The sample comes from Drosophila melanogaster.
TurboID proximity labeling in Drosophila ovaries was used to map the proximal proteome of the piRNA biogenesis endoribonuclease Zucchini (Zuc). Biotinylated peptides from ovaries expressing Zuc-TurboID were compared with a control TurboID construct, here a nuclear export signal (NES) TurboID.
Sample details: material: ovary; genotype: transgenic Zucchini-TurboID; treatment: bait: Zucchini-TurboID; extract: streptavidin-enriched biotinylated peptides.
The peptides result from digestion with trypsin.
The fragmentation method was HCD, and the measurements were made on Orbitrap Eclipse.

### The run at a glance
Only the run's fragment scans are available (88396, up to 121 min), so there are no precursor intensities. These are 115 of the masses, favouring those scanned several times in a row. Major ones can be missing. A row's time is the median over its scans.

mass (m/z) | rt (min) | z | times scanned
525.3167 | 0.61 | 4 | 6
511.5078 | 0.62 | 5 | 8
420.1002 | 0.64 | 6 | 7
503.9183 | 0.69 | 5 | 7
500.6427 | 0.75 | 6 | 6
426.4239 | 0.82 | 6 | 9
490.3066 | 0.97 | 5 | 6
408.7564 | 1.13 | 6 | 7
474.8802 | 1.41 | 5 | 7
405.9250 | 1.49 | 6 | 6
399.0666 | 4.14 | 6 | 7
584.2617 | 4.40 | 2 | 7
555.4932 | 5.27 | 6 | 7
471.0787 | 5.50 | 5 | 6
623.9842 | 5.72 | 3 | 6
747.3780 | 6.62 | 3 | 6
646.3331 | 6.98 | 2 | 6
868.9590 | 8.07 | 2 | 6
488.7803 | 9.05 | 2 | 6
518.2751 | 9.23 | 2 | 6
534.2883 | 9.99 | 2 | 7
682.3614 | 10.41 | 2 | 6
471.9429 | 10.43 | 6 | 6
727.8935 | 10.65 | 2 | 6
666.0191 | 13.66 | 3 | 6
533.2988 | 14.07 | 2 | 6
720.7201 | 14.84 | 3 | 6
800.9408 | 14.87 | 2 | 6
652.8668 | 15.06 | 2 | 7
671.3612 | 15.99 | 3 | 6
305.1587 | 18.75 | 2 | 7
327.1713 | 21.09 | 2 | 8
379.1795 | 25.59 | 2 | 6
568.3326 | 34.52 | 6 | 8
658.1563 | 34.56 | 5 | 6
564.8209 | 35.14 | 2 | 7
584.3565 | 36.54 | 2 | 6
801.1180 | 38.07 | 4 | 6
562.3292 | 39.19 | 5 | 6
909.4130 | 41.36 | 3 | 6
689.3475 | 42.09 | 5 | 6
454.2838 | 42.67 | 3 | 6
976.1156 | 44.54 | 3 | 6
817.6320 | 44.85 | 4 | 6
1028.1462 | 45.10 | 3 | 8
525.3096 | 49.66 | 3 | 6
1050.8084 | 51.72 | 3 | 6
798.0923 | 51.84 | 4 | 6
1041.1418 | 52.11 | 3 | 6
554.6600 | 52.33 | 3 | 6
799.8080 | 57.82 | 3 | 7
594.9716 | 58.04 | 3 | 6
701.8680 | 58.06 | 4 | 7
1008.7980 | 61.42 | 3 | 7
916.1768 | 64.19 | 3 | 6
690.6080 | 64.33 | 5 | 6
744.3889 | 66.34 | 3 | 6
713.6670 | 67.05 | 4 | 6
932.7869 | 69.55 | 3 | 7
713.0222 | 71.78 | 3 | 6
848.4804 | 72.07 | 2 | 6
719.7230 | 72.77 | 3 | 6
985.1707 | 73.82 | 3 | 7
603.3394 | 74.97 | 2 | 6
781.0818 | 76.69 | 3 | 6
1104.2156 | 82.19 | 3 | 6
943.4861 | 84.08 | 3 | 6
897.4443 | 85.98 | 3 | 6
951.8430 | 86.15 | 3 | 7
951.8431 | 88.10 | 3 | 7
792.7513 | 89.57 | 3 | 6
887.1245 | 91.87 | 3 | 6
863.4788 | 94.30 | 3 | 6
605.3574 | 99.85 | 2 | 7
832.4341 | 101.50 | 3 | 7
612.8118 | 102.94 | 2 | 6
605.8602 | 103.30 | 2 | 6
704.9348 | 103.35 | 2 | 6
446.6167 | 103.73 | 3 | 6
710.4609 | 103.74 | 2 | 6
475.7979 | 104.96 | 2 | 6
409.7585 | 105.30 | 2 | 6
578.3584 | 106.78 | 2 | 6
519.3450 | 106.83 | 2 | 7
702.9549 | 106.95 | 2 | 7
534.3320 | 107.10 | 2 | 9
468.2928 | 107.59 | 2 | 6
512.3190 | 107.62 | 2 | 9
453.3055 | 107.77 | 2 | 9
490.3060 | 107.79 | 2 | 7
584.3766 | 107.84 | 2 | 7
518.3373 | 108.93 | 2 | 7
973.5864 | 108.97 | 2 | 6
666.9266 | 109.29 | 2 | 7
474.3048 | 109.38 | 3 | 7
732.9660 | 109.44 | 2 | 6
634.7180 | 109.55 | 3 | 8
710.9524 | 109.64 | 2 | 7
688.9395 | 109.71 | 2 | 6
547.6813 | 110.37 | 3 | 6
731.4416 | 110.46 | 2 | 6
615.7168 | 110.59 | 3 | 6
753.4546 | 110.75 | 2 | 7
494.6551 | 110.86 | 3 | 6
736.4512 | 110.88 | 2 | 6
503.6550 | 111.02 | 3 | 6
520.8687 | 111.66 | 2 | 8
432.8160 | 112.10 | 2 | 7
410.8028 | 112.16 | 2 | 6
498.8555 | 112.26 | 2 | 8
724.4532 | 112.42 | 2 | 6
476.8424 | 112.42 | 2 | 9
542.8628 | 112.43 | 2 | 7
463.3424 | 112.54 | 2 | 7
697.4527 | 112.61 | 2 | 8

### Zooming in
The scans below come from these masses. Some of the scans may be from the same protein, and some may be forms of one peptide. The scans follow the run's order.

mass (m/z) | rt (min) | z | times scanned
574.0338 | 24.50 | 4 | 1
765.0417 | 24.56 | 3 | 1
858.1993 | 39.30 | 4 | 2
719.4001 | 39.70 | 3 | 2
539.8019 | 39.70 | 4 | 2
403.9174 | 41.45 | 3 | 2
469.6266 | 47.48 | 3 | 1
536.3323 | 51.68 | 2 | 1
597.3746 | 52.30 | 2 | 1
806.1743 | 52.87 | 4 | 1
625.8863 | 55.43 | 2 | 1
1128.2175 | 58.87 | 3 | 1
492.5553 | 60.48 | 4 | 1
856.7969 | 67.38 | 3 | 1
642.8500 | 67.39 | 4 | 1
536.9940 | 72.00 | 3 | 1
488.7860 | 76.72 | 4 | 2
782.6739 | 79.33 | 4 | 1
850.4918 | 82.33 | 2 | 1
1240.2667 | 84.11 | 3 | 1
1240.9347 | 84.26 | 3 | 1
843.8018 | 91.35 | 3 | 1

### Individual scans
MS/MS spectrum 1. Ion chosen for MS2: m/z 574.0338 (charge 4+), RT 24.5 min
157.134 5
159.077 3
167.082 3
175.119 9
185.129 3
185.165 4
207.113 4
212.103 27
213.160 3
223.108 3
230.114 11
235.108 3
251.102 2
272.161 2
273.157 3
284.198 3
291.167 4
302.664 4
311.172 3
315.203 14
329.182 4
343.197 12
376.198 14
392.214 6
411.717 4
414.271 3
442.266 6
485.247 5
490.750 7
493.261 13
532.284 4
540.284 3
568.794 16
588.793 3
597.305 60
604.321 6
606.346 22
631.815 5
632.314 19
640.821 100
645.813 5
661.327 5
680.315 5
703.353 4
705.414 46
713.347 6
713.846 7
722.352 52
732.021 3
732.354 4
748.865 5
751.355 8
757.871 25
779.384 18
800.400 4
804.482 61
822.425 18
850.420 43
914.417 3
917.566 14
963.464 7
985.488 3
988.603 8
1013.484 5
Candidate peptides:
  VNRDFFAYSGGVYRETAANR: 0.99
From: RE01730p (Swim, Q7JWQ7)
Peak annotations:
175.119: y1+
207.113: int. AY-CO
223.108: int. YS-CO
235.108: int. AY
251.102: int. YS
485.247: b4+
490.750: y8++
532.284: y5+
540.284: y9++
568.794: y10++
588.793: y11-NH3++
597.305: y11++
604.321: a5+
631.815: y12-H2O++
632.314: b5+
640.821: y12++
661.327: y6+
713.347: y13-H2O++
713.846: y13-NH3++
722.352: y13++
732.021: y19+++
732.354: y19+++ 13C
748.865: y14-H2O++
757.871: y14++
779.384: b6+
800.400: y7-NH3+
822.425: a7+
850.420: b7+
963.464: y8-NH3+
985.488: a8+
1013.484: b8+
Likely interfering peptide: ASAIVVITTSGK, charge 2, m/z 573.84; its peaks: b2+ 159.077, b3+ 230.114, y3+ 291.167, b4+ 343.197, y4+ 392.214, b5+ 442.266, y5+ 493.261, y6+ 606.346, y7+ 705.414, y8+ 804.482, y9+ 917.566, y10+ 988.603

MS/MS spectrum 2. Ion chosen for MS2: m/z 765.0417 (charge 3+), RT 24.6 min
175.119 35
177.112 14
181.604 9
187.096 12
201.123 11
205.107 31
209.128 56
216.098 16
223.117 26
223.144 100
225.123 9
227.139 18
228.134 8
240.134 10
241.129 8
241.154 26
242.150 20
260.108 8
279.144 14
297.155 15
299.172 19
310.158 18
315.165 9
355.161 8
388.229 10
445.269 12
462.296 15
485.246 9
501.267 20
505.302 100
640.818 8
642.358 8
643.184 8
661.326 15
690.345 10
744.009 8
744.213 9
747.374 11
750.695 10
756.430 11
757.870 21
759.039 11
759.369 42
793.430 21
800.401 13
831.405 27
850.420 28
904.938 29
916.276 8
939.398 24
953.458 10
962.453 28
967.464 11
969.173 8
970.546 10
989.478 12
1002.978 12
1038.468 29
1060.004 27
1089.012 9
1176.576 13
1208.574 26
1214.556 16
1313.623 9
The same neutral mass as scan 1, at another charge and at about the same time. Recurring here: that scan's b4+, b7+, y1+, y6+, y12++ and y14++.
Candidate peptides:
  VNRDFFAYSGGVYRETAANR: 0.99
From: RE01730p (Swim, Q7JWQ7)
Peak annotations:
175.119: y1+
485.246: b4+
640.818: y12++
661.326: y6+
757.870: y14++
759.039: parent-H2O+++
759.369: parent-NH3+++
800.401: y7-NH3+
831.405: y15++
850.420: b7+
904.938: y16++
962.453: y17++
967.464: b17++
1002.978: b18++
1060.004: b19++
1089.012: y19-NH3++
1176.576: y11-NH3+
1214.556: b11+
1313.623: b12+

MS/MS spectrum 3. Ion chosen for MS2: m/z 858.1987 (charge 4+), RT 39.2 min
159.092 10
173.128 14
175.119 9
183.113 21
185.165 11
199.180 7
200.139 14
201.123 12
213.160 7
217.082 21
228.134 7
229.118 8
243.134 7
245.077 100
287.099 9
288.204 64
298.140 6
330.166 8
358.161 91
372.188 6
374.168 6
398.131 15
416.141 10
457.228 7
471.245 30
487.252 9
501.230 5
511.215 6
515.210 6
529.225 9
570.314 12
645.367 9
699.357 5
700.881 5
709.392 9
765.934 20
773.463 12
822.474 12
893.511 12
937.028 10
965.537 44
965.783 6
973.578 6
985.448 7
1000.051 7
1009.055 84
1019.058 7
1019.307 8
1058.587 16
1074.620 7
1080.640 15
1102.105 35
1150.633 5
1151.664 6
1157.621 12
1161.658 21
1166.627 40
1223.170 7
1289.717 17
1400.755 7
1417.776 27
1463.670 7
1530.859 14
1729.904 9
Candidate peptides:
  DELIVEGNDIESVSGSAALIQQSTTVKNKDIR: 0.99
From: Large ribosomal subunit protein uL6 (RpL9, P50882)
Peak annotations:
173.128: int. TV-CO
175.119: y1+
183.113: int. TV-H2O
185.165: int. IV-CO
201.123: int. TV
213.160: int. IV
217.082: a2+
229.118: int. VE
243.134: int. EL
245.077: b2+
287.099: int. GND
288.204: y2+
330.166: a3+
358.161: b3+
416.141: int. EGND
471.245: b4+
570.314: b5+
645.367: y5+
699.357: b6+
700.881: y12-NH3++
709.392: y12++
765.934: y13++
773.463: y6+
822.474: y14++
893.511: y16++
937.028: y17++
965.537: y18++
973.578: y8+
985.448: b9+
1000.051: y19-H2O++
1009.055: y19++
1058.587: y20++
1074.620: y9+
1102.105: y21++
1157.621: y22-H2O++
1161.658: y10+
1166.627: y22++
1223.170: y23++
1289.717: y11+
1400.755: y12-NH3+
1417.776: y12+
1530.859: y13+

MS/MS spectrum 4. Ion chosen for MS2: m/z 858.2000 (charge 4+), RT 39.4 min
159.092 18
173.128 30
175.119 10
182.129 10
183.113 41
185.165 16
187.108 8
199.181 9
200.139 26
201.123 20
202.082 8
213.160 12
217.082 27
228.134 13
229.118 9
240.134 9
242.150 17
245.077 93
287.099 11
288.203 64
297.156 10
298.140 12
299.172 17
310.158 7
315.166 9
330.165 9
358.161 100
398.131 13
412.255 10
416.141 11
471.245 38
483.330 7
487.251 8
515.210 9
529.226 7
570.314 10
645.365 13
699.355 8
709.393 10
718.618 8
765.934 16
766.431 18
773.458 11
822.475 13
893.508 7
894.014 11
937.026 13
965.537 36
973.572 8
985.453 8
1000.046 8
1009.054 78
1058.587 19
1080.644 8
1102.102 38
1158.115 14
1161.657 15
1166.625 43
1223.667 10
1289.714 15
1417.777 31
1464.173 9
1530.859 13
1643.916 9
The same precursor as scan 3 and at about the same time. Shared peaks include that scan's y14++, y16++, y17++, y18++, y19++, y20++, y21++ and y22++.
Candidate peptides:
  DELIVEGNDIESVSGSAALIQQSTTVKNKDIR: 0.99
From: Large ribosomal subunit protein uL6 (RpL9, P50882)
Peak annotations:
173.128: int. TV-CO
175.119: y1+
183.113: int. TV-H2O
185.165: int. IV-CO
187.108: int. SV
201.123: int. TV
213.160: int. IV
217.082: a2+
229.118: int. VE
242.150: int. IQ
245.077: b2+
287.099: int. GND
288.203: y2+
330.165: a3+
358.161: b3+
416.141: int. EGND
471.245: b4+
570.314: b5+
645.365: y5+
699.355: b6+
709.393: y12++
765.934: y13++
766.431: y13++ 13C
773.458: y6+
822.475: y14++
893.508: y16++
894.014: y16++ 13C
937.026: y17++
965.537: y18++
973.572: y8+
985.453: b9+
1000.046: y19-H2O++
1009.054: y19++
1058.587: y20++
1102.102: y21++
1158.115: y22-NH3++
1161.657: y10+
1166.625: y22++
1289.714: y11+
1417.777: y12+
1530.859: y13+

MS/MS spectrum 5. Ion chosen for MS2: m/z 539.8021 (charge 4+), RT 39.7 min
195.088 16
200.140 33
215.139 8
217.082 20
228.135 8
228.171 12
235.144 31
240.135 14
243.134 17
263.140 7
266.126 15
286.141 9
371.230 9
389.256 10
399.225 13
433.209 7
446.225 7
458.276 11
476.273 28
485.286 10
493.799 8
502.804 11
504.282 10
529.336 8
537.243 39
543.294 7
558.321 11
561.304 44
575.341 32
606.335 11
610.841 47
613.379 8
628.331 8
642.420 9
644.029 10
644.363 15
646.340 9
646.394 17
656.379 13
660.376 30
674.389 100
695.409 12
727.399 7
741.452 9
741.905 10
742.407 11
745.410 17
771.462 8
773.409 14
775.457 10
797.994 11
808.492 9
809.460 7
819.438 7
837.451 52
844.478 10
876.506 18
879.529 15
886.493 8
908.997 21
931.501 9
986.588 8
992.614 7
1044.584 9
Candidate peptides:
  KFLDGLYVSEKTTVVKLES: 0.99
From: Large ribosomal subunit protein uL6 (RpL9, P50882)
Peak annotations:
215.139: int. LE-CO
217.082: y2-H2O+
228.171: int. VK
235.144: int. YV-CO
243.134: int. LE
263.140: int. YV
286.141: int. LDG
371.230: int. KLE
389.256: b3+
399.225: int. LDGL
433.209: int. FLDG
446.225: int. SEKT
476.273: y4+
493.799: y9-H2O++
502.804: y9++
504.282: b4+
543.294: b5-H2O+
561.304: b5+
575.341: y5+
610.841: y11++
646.394: a6+
656.379: b6-H2O+
660.376: y12++
674.389: b6+
775.457: y7+
809.460: a7+
819.438: b7-H2O+
837.451: b7+
876.506: y8+
986.588: y9-H2O+

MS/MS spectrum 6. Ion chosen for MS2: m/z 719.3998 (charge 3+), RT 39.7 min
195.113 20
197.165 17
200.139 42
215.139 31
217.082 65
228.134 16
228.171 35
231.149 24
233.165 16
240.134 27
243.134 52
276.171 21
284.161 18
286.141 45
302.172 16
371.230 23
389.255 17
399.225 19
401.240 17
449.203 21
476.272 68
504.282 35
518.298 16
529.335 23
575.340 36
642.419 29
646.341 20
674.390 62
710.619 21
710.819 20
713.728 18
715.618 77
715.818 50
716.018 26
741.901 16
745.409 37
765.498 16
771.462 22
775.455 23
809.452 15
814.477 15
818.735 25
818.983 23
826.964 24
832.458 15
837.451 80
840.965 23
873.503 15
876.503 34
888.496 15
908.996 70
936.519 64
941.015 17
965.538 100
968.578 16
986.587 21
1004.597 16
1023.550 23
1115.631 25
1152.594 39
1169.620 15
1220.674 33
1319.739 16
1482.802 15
The same neutral mass as scan 5, in a different charge state and at about the same time. Recurring here: that scan's b3+, b4+, b6+, b7+, y4+, y5+, y7+ and y8+.
Candidate peptides:
  KFLDGLYVSEKTTVVKLES: 0.99
From: Large ribosomal subunit protein uL6 (RpL9, P50882)
Peak annotations:
215.139: int. LE-CO
217.082: y2-H2O+
228.171: int. VK
243.134: int. LE
276.171: b2+
284.161: int. TTV-H2O
286.141: int. LDG
302.172: int. TTV
371.230: int. KLE
389.255: b3+
399.225: int. LDGL
401.240: int. TTVV
449.203: int. DGLY
476.272: y4+
504.282: b4+
575.340: y5+
674.390: b6+
713.728: parent-NH3+++
741.901: b13++
775.455: y7+
809.452: a7+
826.964: y15++
832.458: b15-NH3++
837.451: b7+
840.965: b15++
876.503: y8+
936.519: b8+
941.015: y17++
986.587: y9-H2O+
1004.597: y9+
1023.550: b9+
1115.631: y10-H2O+
1152.594: b10+
1220.674: y11+
1319.739: y12+

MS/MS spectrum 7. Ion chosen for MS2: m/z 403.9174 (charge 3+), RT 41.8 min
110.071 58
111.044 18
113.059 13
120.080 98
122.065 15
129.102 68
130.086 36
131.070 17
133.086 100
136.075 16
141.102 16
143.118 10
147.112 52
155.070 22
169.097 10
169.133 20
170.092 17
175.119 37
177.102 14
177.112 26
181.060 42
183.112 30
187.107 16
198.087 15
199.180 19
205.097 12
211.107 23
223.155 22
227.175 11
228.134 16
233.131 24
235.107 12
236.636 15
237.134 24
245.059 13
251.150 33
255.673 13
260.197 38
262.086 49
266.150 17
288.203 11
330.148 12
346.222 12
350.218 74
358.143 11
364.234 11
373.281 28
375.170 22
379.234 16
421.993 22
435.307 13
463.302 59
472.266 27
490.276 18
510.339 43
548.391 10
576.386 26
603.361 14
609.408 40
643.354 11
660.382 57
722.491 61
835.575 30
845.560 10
Candidate peptides:
  LNM[+15.9949]ILVHILK: 0.99
From: Exportin-1 (emb, Q9TVM2)
Peak annotations:
110.071: imm. H
129.102: y1-H2O+
130.086: y1-NH3+
147.112: y1+
211.107: b2-NH3+
228.134: b2+
255.673: y4++
260.197: y2+
350.218: int. LVH
358.143: b3-NH3+
364.234: int. HIL
373.281: y3+
375.170: b3+
463.302: int. ILVH
510.339: y4+
609.408: y5+
722.491: y6+
835.575: y7+

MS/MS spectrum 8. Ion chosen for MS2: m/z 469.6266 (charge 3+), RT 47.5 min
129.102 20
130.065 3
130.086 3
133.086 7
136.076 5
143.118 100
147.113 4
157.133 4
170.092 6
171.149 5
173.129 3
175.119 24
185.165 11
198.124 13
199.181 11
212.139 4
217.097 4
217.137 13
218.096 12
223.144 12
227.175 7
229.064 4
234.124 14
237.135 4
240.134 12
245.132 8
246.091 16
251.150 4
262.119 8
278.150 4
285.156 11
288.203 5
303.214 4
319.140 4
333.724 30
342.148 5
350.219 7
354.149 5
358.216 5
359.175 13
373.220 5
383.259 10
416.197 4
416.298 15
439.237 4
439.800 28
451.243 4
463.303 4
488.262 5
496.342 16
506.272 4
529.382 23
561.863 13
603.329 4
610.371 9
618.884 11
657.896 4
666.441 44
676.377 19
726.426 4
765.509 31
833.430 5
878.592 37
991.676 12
Candidate peptides:
  [+57.0215]-LNMILVHILKR: 0.85
  none of these: 0.15
From: Exportin-1 (emb, Q9TVM2)
Peak annotations:
143.118: a1+
175.119: y1+
199.181: int. IL-CO
217.137: int. MI-CO
218.096: int. NM-CO
227.175: int. IL
237.135: int. VH
245.132: int. MI
246.091: int. NM
251.150: int. HI
285.156: b2+
303.214: y2+
333.724: y5++
350.219: int. LVH
358.216: int. MIL
359.175: int. NMI
383.259: y6++
416.197: b3+
416.298: y3+
439.800: y7++
463.303: int. ILVH
496.342: y8++
529.382: y4+
561.863: y9++
610.371: y10-NH3++
618.884: y10++
666.441: y5+
765.509: y6+
878.592: y7+
991.676: y8+

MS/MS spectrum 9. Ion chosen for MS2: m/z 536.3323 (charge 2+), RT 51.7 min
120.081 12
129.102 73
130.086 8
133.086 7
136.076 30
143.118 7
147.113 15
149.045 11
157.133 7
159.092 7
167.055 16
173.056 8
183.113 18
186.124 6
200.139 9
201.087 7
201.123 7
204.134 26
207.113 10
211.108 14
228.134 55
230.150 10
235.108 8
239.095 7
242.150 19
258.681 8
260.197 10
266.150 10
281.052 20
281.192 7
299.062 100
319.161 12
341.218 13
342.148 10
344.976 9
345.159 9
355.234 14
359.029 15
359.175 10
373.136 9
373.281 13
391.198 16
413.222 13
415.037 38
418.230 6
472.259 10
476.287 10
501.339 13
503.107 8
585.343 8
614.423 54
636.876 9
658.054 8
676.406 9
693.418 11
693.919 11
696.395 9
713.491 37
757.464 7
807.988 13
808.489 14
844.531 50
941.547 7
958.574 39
Candidate peptides:
  INMVIQILK: 0.99
From: Transcription termination factor 2 (lds, P34739)
Peak annotations:
129.102: y1-H2O+
130.086: y1-NH3+
147.113: y1+
200.139: a2+
211.108: b2-NH3+
228.134: b2+
260.197: y2+
341.218: int. VIQ
342.148: b3-NH3+
345.159: int. NMV
355.234: int. IQI
359.175: b3+
373.281: y3+
472.259: int. MVIQ
501.339: y4+
614.423: y5+
713.491: y6+
844.531: y7+
941.547: y8-NH3+
958.574: y8+

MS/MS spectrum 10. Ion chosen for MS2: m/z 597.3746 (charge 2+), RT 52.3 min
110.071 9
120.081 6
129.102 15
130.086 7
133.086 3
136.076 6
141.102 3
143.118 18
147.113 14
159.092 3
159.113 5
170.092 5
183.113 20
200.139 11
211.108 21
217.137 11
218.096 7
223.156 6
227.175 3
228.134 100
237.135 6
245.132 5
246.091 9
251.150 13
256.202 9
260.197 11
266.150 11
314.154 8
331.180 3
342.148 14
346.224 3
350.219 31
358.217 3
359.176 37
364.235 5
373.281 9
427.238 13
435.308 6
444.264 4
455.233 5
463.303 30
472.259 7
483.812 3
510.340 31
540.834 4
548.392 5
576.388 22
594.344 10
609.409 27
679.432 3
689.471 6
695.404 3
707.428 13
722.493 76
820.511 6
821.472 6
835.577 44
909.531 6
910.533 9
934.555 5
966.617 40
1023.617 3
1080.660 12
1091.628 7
Against scan 7, the neutral mass is about 16.00 Da lighter. Shared peaks include scan 7's b2+, y1+, y2+, y3+, y4+, y5+, y6+ and y7+. Moved by the same mass: scan 7's b3+ to 359.176.
Candidate peptides:
  LNMILVHILK: 0.99
From: Exportin-1 (emb, Q9TVM2)
Peak annotations:
110.071: imm. H
129.102: y1-H2O+
130.086: y1-NH3+
147.113: y1+
200.139: a2+
211.108: b2-NH3+
217.137: int. MI-CO
218.096: int. NM-CO
223.156: int. HI-CO
227.175: int. IL
228.134: b2+
237.135: int. VH
245.132: int. MI
246.091: int. NM
251.150: int. HI
260.197: y2+
331.180: a3+
342.148: b3-NH3+
350.219: int. LVH
358.217: int. MIL
359.176: b3+
364.235: int. HIL
373.281: y3+
444.264: a4+
455.233: b4-NH3+
463.303: int. ILVH
472.259: b4+
483.812: y8++
510.340: y4+
540.834: y9++
609.409: y5+
722.493: y6+
821.472: b7+
835.577: y7+
934.555: b8+
966.617: y8+
1080.660: y9+

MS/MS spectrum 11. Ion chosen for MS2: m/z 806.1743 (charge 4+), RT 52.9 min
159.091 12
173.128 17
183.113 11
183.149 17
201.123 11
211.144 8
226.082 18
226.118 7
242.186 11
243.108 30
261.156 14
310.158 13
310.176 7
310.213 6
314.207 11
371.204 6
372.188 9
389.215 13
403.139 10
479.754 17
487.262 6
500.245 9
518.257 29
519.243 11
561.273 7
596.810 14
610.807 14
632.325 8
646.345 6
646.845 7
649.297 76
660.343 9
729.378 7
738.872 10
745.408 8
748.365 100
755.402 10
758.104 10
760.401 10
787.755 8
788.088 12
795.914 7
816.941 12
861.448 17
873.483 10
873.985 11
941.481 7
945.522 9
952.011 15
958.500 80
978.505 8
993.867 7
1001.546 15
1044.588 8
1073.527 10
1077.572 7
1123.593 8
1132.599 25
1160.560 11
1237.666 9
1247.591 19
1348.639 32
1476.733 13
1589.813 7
Candidate peptides:
  NQC[+57.0215]EGIKKYVVSLIIKTSSDPIVMEQNK: 0.90
From: Exportin-1 (emb, Q9TVM2)
Peak annotations:
173.128: int. SL-CO
183.113: int. SL-H2O
183.149: int. PI-CO
201.123: int. SL
211.144: int. PI
226.082: b2-NH3+
242.186: int. IK
243.108: b2+
261.156: y2+
310.213: int. PIV
314.207: int. SLI
371.204: y3-H2O+
372.188: y3-NH3+
389.215: y3+
403.139: b3+
479.754: y8++
500.245: y4-H2O+
518.257: y4+
561.273: b9++
610.807: b10++
649.297: y5+
660.343: b11++
738.872: y13++
748.365: y6+
755.402: b20+++
760.401: b13++
787.755: b21+++
788.088: b21+++ 13C
816.941: b14++
861.448: y7+
873.483: b15++
873.985: b15++ 13C
941.481: y8-NH3+
952.011: y17++
958.500: y8+
993.867: y26+++
1001.546: y18++
1073.527: y9+
1123.593: b20-H2O++
1132.599: b20++
1160.560: y10+
1237.666: b22++
1247.591: y11+
1348.639: y12+
1476.733: y13+
1589.813: y14+

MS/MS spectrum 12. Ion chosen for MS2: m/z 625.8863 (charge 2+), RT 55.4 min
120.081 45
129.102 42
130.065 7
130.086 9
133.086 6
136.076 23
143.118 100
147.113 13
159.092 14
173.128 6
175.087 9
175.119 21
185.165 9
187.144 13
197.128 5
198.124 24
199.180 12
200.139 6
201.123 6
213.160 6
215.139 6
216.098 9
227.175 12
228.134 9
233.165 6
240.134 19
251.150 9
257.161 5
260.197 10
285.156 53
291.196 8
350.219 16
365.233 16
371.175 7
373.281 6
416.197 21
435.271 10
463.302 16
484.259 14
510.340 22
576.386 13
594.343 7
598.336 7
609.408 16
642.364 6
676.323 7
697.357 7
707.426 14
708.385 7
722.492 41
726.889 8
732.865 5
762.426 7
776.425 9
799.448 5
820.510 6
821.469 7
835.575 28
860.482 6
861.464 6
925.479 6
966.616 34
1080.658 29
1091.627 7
Relative to scan 10, this peptide measures about 57.02 Da heavier. Shared peaks include scan 10's y2+, y3+, y4+, y5+, y6+, y7+, y8+ and y9+. Shifted by that mass: scan 10's b2+ to 285.156, b3+ to 416.197.
Candidate peptides:
  [+57.0215]-LNMILVHILK: 0.85
  none of these: 0.15
From: Exportin-1 (emb, Q9TVM2)
Peak annotations:
129.102: y1-H2O+
130.086: y1-NH3+
143.118: a1+
147.113: y1+
185.165: int. LV-CO
199.180: int. IL-CO
213.160: int. LV
227.175: int. IL
251.150: int. HI
257.161: a2+
260.197: y2+
285.156: b2+
350.219: int. LVH
373.281: y3+
416.197: b3+
463.302: int. ILVH
510.340: y4+
609.408: y5+
642.364: b5+
722.492: y6+
835.575: y7+
860.482: b7-H2O+
861.464: b7-NH3+
966.616: y8+
1080.658: y9+

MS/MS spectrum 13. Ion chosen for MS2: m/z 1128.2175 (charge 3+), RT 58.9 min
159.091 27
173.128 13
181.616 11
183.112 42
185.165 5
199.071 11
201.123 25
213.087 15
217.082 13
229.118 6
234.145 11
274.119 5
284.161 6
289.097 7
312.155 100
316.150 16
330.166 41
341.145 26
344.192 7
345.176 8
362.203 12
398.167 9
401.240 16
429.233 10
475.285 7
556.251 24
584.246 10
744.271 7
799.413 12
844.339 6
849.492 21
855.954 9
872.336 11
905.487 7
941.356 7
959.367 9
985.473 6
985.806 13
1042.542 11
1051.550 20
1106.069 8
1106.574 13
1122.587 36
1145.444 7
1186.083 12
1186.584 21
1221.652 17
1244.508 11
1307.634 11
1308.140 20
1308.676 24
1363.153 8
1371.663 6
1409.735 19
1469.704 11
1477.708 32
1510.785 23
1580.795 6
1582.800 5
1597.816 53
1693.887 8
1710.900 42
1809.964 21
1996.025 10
Candidate peptides:
  ISEVPDQGWC[+57.0215]GASWVLSTTSVASDRFAIQSK: 0.99
From: RE01730p (Swim, Q7JWQ7)
Peak annotations:
159.091: imm. W
173.128: a2+
183.112: b2-H2O+
199.071: int. SE-H2O
201.123: b2+
213.087: int. PD
217.082: int. SE
229.118: int. EV
234.145: y2+
274.119: int. SW
289.097: int. C[+57.0215]GA
312.155: b3-H2O+
316.150: int. SEV
330.166: b3+
341.145: int. PDQ
344.192: y3-H2O+
345.176: y3-NH3+
362.203: y3+
398.167: int. PDQG
401.240: a4+
429.233: b4+
475.285: y4+
584.246: int. PDQGW
744.271: int. PDQGWC[+57.0215]
799.413: y15++
849.492: y7+
855.954: y16++
905.487: y17++
1051.550: y9+
1106.069: y21++
1106.574: y21++ 13C
1122.587: y10+
1186.083: y22++
1186.584: y22++ 13C
1221.652: y11+
1307.634: y24++
1308.140: y24++ 13C
1308.676: y12+
1363.153: y25-NH3++
1371.663: y25++
1409.735: y13+
1477.708: y27++
1510.785: y14+
1580.795: y15-NH3+
1597.816: y15+
1710.900: y16+
1809.964: y17+

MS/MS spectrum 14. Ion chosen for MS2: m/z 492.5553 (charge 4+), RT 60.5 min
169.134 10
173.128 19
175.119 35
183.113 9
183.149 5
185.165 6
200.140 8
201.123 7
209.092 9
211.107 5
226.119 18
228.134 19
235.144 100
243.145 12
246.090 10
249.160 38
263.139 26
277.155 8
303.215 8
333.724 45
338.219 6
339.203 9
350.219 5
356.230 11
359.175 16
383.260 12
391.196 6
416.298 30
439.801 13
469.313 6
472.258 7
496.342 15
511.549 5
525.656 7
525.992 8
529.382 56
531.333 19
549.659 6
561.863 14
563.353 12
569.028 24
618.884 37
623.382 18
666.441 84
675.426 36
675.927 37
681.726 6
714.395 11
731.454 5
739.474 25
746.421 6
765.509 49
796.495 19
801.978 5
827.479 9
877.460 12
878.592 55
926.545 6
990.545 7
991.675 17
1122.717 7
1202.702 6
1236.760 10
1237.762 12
Against scan 8, the neutral mass is about 560.33 Da heavier. The peaks in common include scan 8's y6+, y6++, y7+, y7++, y8+, y8++, y9++ and y10++.
Candidate peptides:
  VYLNKLNMILVHILKR: 0.99
From: Exportin-1 (emb, Q9TVM2)
Peak annotations:
175.119: y1+
200.140: y3-NH3++
228.134: int. LN
235.144: a2+
243.145: int. NK
246.090: int. NM
249.160: int. YL-CO
263.139: b2+
277.155: int. YL
303.215: y2+
333.724: y5++
350.219: int. LVH
356.230: int. LNK
359.175: int. LNM
383.260: y6++
391.196: int. YLN
416.298: y3+
439.801: y7++
469.313: int. LNKL
472.258: b4-H2O+
496.342: y8++
529.382: y4+
531.333: y13+++
561.863: y9++
569.028: y14+++
618.884: y10++
623.382: y15+++
666.441: y5+
675.426: y11++
675.927: y11++ 13C
739.474: y12++
765.509: y6+
796.495: y13++
827.479: b7-H2O+
878.592: y7+
991.675: y8+
1122.717: y9+
1202.702: b10+
1236.760: y10+
1237.762: y10+ 13C

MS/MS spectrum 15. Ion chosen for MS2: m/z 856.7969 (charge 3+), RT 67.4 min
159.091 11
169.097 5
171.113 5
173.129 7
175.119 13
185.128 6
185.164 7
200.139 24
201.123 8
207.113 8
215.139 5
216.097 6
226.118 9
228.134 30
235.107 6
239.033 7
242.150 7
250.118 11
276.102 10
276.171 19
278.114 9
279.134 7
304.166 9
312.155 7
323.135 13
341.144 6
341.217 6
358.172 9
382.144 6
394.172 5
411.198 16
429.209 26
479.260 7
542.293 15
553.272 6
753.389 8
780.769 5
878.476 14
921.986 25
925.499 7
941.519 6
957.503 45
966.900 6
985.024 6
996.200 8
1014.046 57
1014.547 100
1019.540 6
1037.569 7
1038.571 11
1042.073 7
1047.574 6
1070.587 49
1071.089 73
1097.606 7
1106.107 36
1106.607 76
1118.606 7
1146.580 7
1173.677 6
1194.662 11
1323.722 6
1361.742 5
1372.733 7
Candidate peptides:
  DNKAIIASNIMYVVGQYPRFLR: 0.90
From: Exportin-1 (emb, Q9TVM2)
Peak annotations:
175.119: y1+
341.144: b3-NH3+
358.172: b3+
411.198: b4-H2O+
429.209: b4+
542.293: b5+
878.476: y14++
921.986: y15++
957.503: y16++
1014.046: y17++
1014.547: y17++ 13C
1019.540: y8-NH3+
1070.587: y18++
1071.089: y18++ 13C
1106.107: y19++
1106.607: y19++ 13C
1118.606: y9-NH3+

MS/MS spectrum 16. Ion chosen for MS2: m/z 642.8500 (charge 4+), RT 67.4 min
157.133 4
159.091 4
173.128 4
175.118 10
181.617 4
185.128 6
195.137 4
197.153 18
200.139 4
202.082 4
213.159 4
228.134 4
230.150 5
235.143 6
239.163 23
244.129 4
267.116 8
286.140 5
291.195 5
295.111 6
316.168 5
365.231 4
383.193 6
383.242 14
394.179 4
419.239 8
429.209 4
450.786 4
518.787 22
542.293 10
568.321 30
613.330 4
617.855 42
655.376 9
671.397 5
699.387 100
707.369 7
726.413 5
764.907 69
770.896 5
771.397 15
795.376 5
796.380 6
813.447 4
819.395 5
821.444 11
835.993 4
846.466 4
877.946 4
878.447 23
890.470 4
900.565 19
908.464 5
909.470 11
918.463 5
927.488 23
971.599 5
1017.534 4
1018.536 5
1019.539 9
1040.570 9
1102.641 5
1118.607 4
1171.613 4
The same neutral mass as scan 15, at another charge and at about the same time. Shared peaks include scan 15's b4+, b5+ and y1+.
Candidate peptides:
  DNKAIIASNIMYVVGQYPRFLR: 0.99
From: Exportin-1 (emb, Q9TVM2)
Peak annotations:
157.133: int. AI-CO
175.118: y1+
185.128: int. AI
200.139: int. KA
202.082: a2+
228.134: int. NI
267.116: int. MY-CO
295.111: int. MY
394.179: int. MYV
429.209: b4+
518.787: y8++
542.293: b5+
568.321: y9++
617.855: y10++
655.376: b6+
671.397: y5-NH3+
699.387: y11++
726.413: b7+
764.907: y12++
813.447: b8+
821.444: y13++
909.470: b9-H2O+
927.488: b9+
1019.539: y8-NH3+
1040.570: b10+
1118.607: y9-NH3+
1171.613: b11+

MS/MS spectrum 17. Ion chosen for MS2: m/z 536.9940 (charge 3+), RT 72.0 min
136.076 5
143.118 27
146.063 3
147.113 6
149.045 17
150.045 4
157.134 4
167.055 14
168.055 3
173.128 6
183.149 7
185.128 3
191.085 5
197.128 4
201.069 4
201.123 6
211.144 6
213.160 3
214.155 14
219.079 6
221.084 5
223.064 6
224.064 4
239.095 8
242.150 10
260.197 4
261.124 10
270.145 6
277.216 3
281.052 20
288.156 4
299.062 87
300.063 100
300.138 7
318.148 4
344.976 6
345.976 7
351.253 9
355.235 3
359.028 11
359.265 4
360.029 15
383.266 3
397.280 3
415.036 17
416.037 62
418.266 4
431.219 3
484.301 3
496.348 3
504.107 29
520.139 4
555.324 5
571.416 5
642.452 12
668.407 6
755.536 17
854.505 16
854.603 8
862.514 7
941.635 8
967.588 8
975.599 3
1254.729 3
Candidate peptides:
  [+57.0215]-LAISSLISVLHTGLK: 0.75
  none of these: 0.25
From: Protein MON2 homolog (mon2, Q9VLT1), if the peptide is right
Peak annotations:
143.118: a1+
147.113: y1+
201.123: y4-NH3++
214.155: a2+
242.150: b2+
260.197: y2+
355.235: b3+
418.266: y4+
484.301: y9++
555.324: y5+
668.407: y6+
854.505: y8+
967.588: y9+
1254.729: y12+

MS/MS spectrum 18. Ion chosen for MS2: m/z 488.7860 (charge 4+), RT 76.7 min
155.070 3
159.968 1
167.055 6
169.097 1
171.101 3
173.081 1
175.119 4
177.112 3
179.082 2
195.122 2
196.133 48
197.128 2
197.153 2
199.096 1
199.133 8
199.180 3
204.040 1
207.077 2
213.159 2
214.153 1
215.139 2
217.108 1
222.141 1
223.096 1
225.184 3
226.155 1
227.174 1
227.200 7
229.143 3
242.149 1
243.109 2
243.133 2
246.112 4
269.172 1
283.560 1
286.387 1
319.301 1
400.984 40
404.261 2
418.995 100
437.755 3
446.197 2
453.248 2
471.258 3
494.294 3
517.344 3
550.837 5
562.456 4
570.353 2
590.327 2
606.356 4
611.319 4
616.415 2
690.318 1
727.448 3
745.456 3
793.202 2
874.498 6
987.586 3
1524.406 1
Candidate peptides:
  TKFYALQILEEVIKTR: 0.90
From: Exportin-1 (emb, Q9TVM2)
Peak annotations:
175.119: y1+
404.261: y3+
437.755: y7++
494.294: y8++
517.344: y4+
550.837: y9++
606.356: y10-NH3++
611.319: b5+
616.415: y5+
727.448: y6-H2O+
745.456: y6+
874.498: y7+
987.586: y8+

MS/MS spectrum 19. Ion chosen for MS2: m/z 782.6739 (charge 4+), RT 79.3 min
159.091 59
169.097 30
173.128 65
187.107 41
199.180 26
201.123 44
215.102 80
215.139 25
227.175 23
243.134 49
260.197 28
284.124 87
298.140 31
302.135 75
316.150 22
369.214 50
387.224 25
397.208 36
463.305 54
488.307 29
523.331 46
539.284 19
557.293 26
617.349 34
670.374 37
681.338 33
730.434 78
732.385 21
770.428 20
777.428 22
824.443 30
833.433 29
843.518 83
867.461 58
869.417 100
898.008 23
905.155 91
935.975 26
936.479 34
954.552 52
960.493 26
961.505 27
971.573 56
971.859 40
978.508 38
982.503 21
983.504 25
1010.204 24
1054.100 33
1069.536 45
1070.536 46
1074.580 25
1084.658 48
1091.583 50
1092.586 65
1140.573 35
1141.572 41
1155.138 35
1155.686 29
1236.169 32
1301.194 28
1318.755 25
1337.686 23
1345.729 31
Candidate peptides:
  VDSILEYSQNQRTKFYALQILEEVIK: 0.99
From: Exportin-1 (emb, Q9TVM2)
Peak annotations:
173.128: int. SI-CO
187.107: a2+
199.180: int. IL-CO
201.123: int. SI
215.102: b2+
215.139: int. LE-CO
227.175: int. IL
243.134: int. LE
260.197: y2+
284.124: b3-H2O+
298.140: int. DSI-H2O
302.135: b3+
316.150: int. DSI
397.208: b4-H2O+
488.307: y4+
617.349: y5+
730.434: y6+
824.443: y20+++
843.518: y7+
867.461: y21+++
905.155: y22+++
954.552: y8-NH3+
971.573: y8+
971.859: y24+++
1010.204: y25+++
1070.536: b18-NH3++
1084.658: y9+
1155.686: y10+
1236.169: y20++
1318.755: y11+

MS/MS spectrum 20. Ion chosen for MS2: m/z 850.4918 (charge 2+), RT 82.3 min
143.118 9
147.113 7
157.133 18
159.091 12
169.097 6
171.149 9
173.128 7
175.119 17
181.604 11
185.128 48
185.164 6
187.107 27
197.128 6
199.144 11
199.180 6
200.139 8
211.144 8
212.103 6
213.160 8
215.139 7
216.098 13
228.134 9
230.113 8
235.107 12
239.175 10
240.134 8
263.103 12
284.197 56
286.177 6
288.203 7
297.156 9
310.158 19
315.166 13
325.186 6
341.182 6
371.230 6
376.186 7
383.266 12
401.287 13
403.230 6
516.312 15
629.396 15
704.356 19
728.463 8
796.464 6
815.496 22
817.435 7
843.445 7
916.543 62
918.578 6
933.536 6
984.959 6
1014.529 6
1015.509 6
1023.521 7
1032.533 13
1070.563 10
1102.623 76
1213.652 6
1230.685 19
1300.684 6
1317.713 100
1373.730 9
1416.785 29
Candidate peptides:
  AIVVSQWTSVLDILR: 0.99
From: Transcription termination factor 2 (lds, P34739)
Peak annotations:
157.133: a2+
159.091: imm. W
169.097: int. VS-H2O
171.149: int. VV-CO
175.119: y1+
185.128: b2+
185.164: int. IV-CO
187.107: int. VS
199.144: int. VV
213.160: int. IV
216.098: int. SQ
284.197: b3+
286.177: int. VVS
288.203: y2+
297.156: int. VSQ-H2O
315.166: int. VSQ
383.266: b4+
401.287: y3+
516.312: y4+
629.396: y5+
728.463: y6+
815.496: y7+
916.543: y8+
1102.623: y9+
1213.652: y10-NH3+
1230.685: y10+
1300.684: y11-NH3+
1317.713: y11+
1416.785: y12+

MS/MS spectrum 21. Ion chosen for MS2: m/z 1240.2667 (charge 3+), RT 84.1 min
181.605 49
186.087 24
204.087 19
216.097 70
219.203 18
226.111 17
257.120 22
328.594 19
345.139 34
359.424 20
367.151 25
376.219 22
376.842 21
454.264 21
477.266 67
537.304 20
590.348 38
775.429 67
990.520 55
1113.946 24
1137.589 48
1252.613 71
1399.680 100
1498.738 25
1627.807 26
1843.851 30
Candidate peptides:
  TNESLC[+57.0215]MNNMVILKNLSEEVFDFSQGQITQTK: 0.90
From: Exportin-1 (emb, Q9TVM2)
Peak annotations:
186.087: int. QG
216.097: b2+
345.139: b3+
376.219: y3+
477.266: y4+
590.348: y5+
775.429: y7+
990.520: y9+
1137.589: y10+
1252.613: y11+
1399.680: y12+
1498.738: y13+
1627.807: y14+
1843.851: y16+

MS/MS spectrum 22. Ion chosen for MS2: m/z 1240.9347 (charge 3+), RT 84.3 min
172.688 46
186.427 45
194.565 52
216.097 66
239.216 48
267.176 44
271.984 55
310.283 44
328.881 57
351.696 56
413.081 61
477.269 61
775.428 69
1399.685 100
Candidate peptides:
  TNESLC[+57.0215]MNNMVILKNLSEEVFDFSQGQITQTK with an M+2 precursor: 0.60
  none of these: 0.40
From: Exportin-1 (emb, Q9TVM2), if the peptide is right
Peak annotations:
216.097: b2+
477.269: y4+
775.428: y7+
1399.685: y12+

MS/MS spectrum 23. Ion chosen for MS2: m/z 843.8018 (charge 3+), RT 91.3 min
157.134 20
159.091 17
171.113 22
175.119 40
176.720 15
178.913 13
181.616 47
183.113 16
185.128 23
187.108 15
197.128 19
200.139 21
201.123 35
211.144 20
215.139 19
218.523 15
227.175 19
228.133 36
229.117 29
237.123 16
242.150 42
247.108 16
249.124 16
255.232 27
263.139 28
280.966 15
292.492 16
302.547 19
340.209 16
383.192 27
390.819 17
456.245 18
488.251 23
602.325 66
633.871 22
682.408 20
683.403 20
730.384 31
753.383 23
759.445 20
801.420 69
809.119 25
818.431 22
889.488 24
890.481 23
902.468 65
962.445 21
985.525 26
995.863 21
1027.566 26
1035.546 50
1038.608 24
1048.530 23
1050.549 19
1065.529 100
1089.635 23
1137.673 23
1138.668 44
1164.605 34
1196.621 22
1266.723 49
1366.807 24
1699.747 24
Candidate peptides:
  LDINLLDKIVEVVYTAQGEQLR: 0.99
From: Exportin-1 (emb, Q9TVM2)
Peak annotations:
175.119: y1+
201.123: a2+
229.117: b2+
456.245: b4+
602.325: y5+
633.871: b11++
682.408: b6+
683.403: b12++
730.384: y6+
801.420: y7+
902.468: y8+
1038.608: b9+
1065.529: y9+
1137.673: b10+
1164.605: y10+
1266.723: b11+

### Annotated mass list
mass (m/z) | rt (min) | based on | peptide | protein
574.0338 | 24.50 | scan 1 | VNRDFFAYSGGVYRETAANR | Swim
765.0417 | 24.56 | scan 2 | VNRDFFAYSGGVYRETAANR | Swim
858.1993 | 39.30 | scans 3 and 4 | DELIVEGNDIESVSGSAALIQQSTTVKNKDIR | RpL9
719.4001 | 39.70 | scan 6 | KFLDGLYVSEKTTVVKLES | RpL9
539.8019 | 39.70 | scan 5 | KFLDGLYVSEKTTVVKLES | RpL9
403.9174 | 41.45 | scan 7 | LNM[+15.9949]ILVHILK | emb
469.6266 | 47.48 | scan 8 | [+57.0215]-LNMILVHILKR | emb
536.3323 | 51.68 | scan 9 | INMVIQILK | lds
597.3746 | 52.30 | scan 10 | LNMILVHILK | emb
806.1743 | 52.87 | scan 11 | NQC[+57.0215]EGIKKYVVSLIIKTSSDPIVMEQNK | emb
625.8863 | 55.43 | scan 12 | [+57.0215]-LNMILVHILK | emb
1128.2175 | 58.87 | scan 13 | ISEVPDQGWC[+57.0215]GASWVLSTTSVASDRFAIQSK | Swim
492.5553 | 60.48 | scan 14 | VYLNKLNMILVHILKR | emb
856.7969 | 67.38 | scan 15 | DNKAIIASNIMYVVGQYPRFLR | emb
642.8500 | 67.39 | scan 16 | DNKAIIASNIMYVVGQYPRFLR | emb
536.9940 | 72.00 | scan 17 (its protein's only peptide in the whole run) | [+57.0215]-LAISSLISVLHTGLK (uncertain) | mon2, if the peptide is right (rests on one peptide)
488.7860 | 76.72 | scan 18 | TKFYALQILEEVIKTR | emb
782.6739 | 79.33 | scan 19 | VDSILEYSQNQRTKFYALQILEEVIK | emb
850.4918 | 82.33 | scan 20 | AIVVSQWTSVLDILR | lds
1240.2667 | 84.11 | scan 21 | TNESLC[+57.0215]MNNMVILKNLSEEVFDFSQGQITQTK | emb
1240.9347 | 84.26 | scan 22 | TNESLC[+57.0215]MNNMVILKNLSEEVFDFSQGQITQTK with an M+2 precursor (uncertain) | emb, if the peptide is right
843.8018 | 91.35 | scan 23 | LDINLLDKIVEVVYTAQGEQLR | emb

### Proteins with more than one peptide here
- Scans 1, 2 and 13: 2 peptides of RE01730p (Swim, Q7JWQ7). These scans cover residues 201-231 and 341-360 of its 431 residues.
- Scans 3, 4, 5 and 6: 2 peptides of Large ribosomal subunit protein uL6 (RpL9, P50882). These scans cover residues 140-190 of its 190 residues.
- Scans 7, 8, 10, 11, 12, 14, 15, 16, 18, 19, 21 and 23: 9 peptides of Exportin-1 (emb, Q9TVM2). These scans cover residues 20-41, 60-87, 94-137, 156-187 and 527-548 of its 1063 residues. Scan 22 may belong here too.
- Scans 9 and 20: 2 peptides of Transcription termination factor 2 (lds, P34739). These scans cover residues 892-900 and 911-925 of its 1061 residues.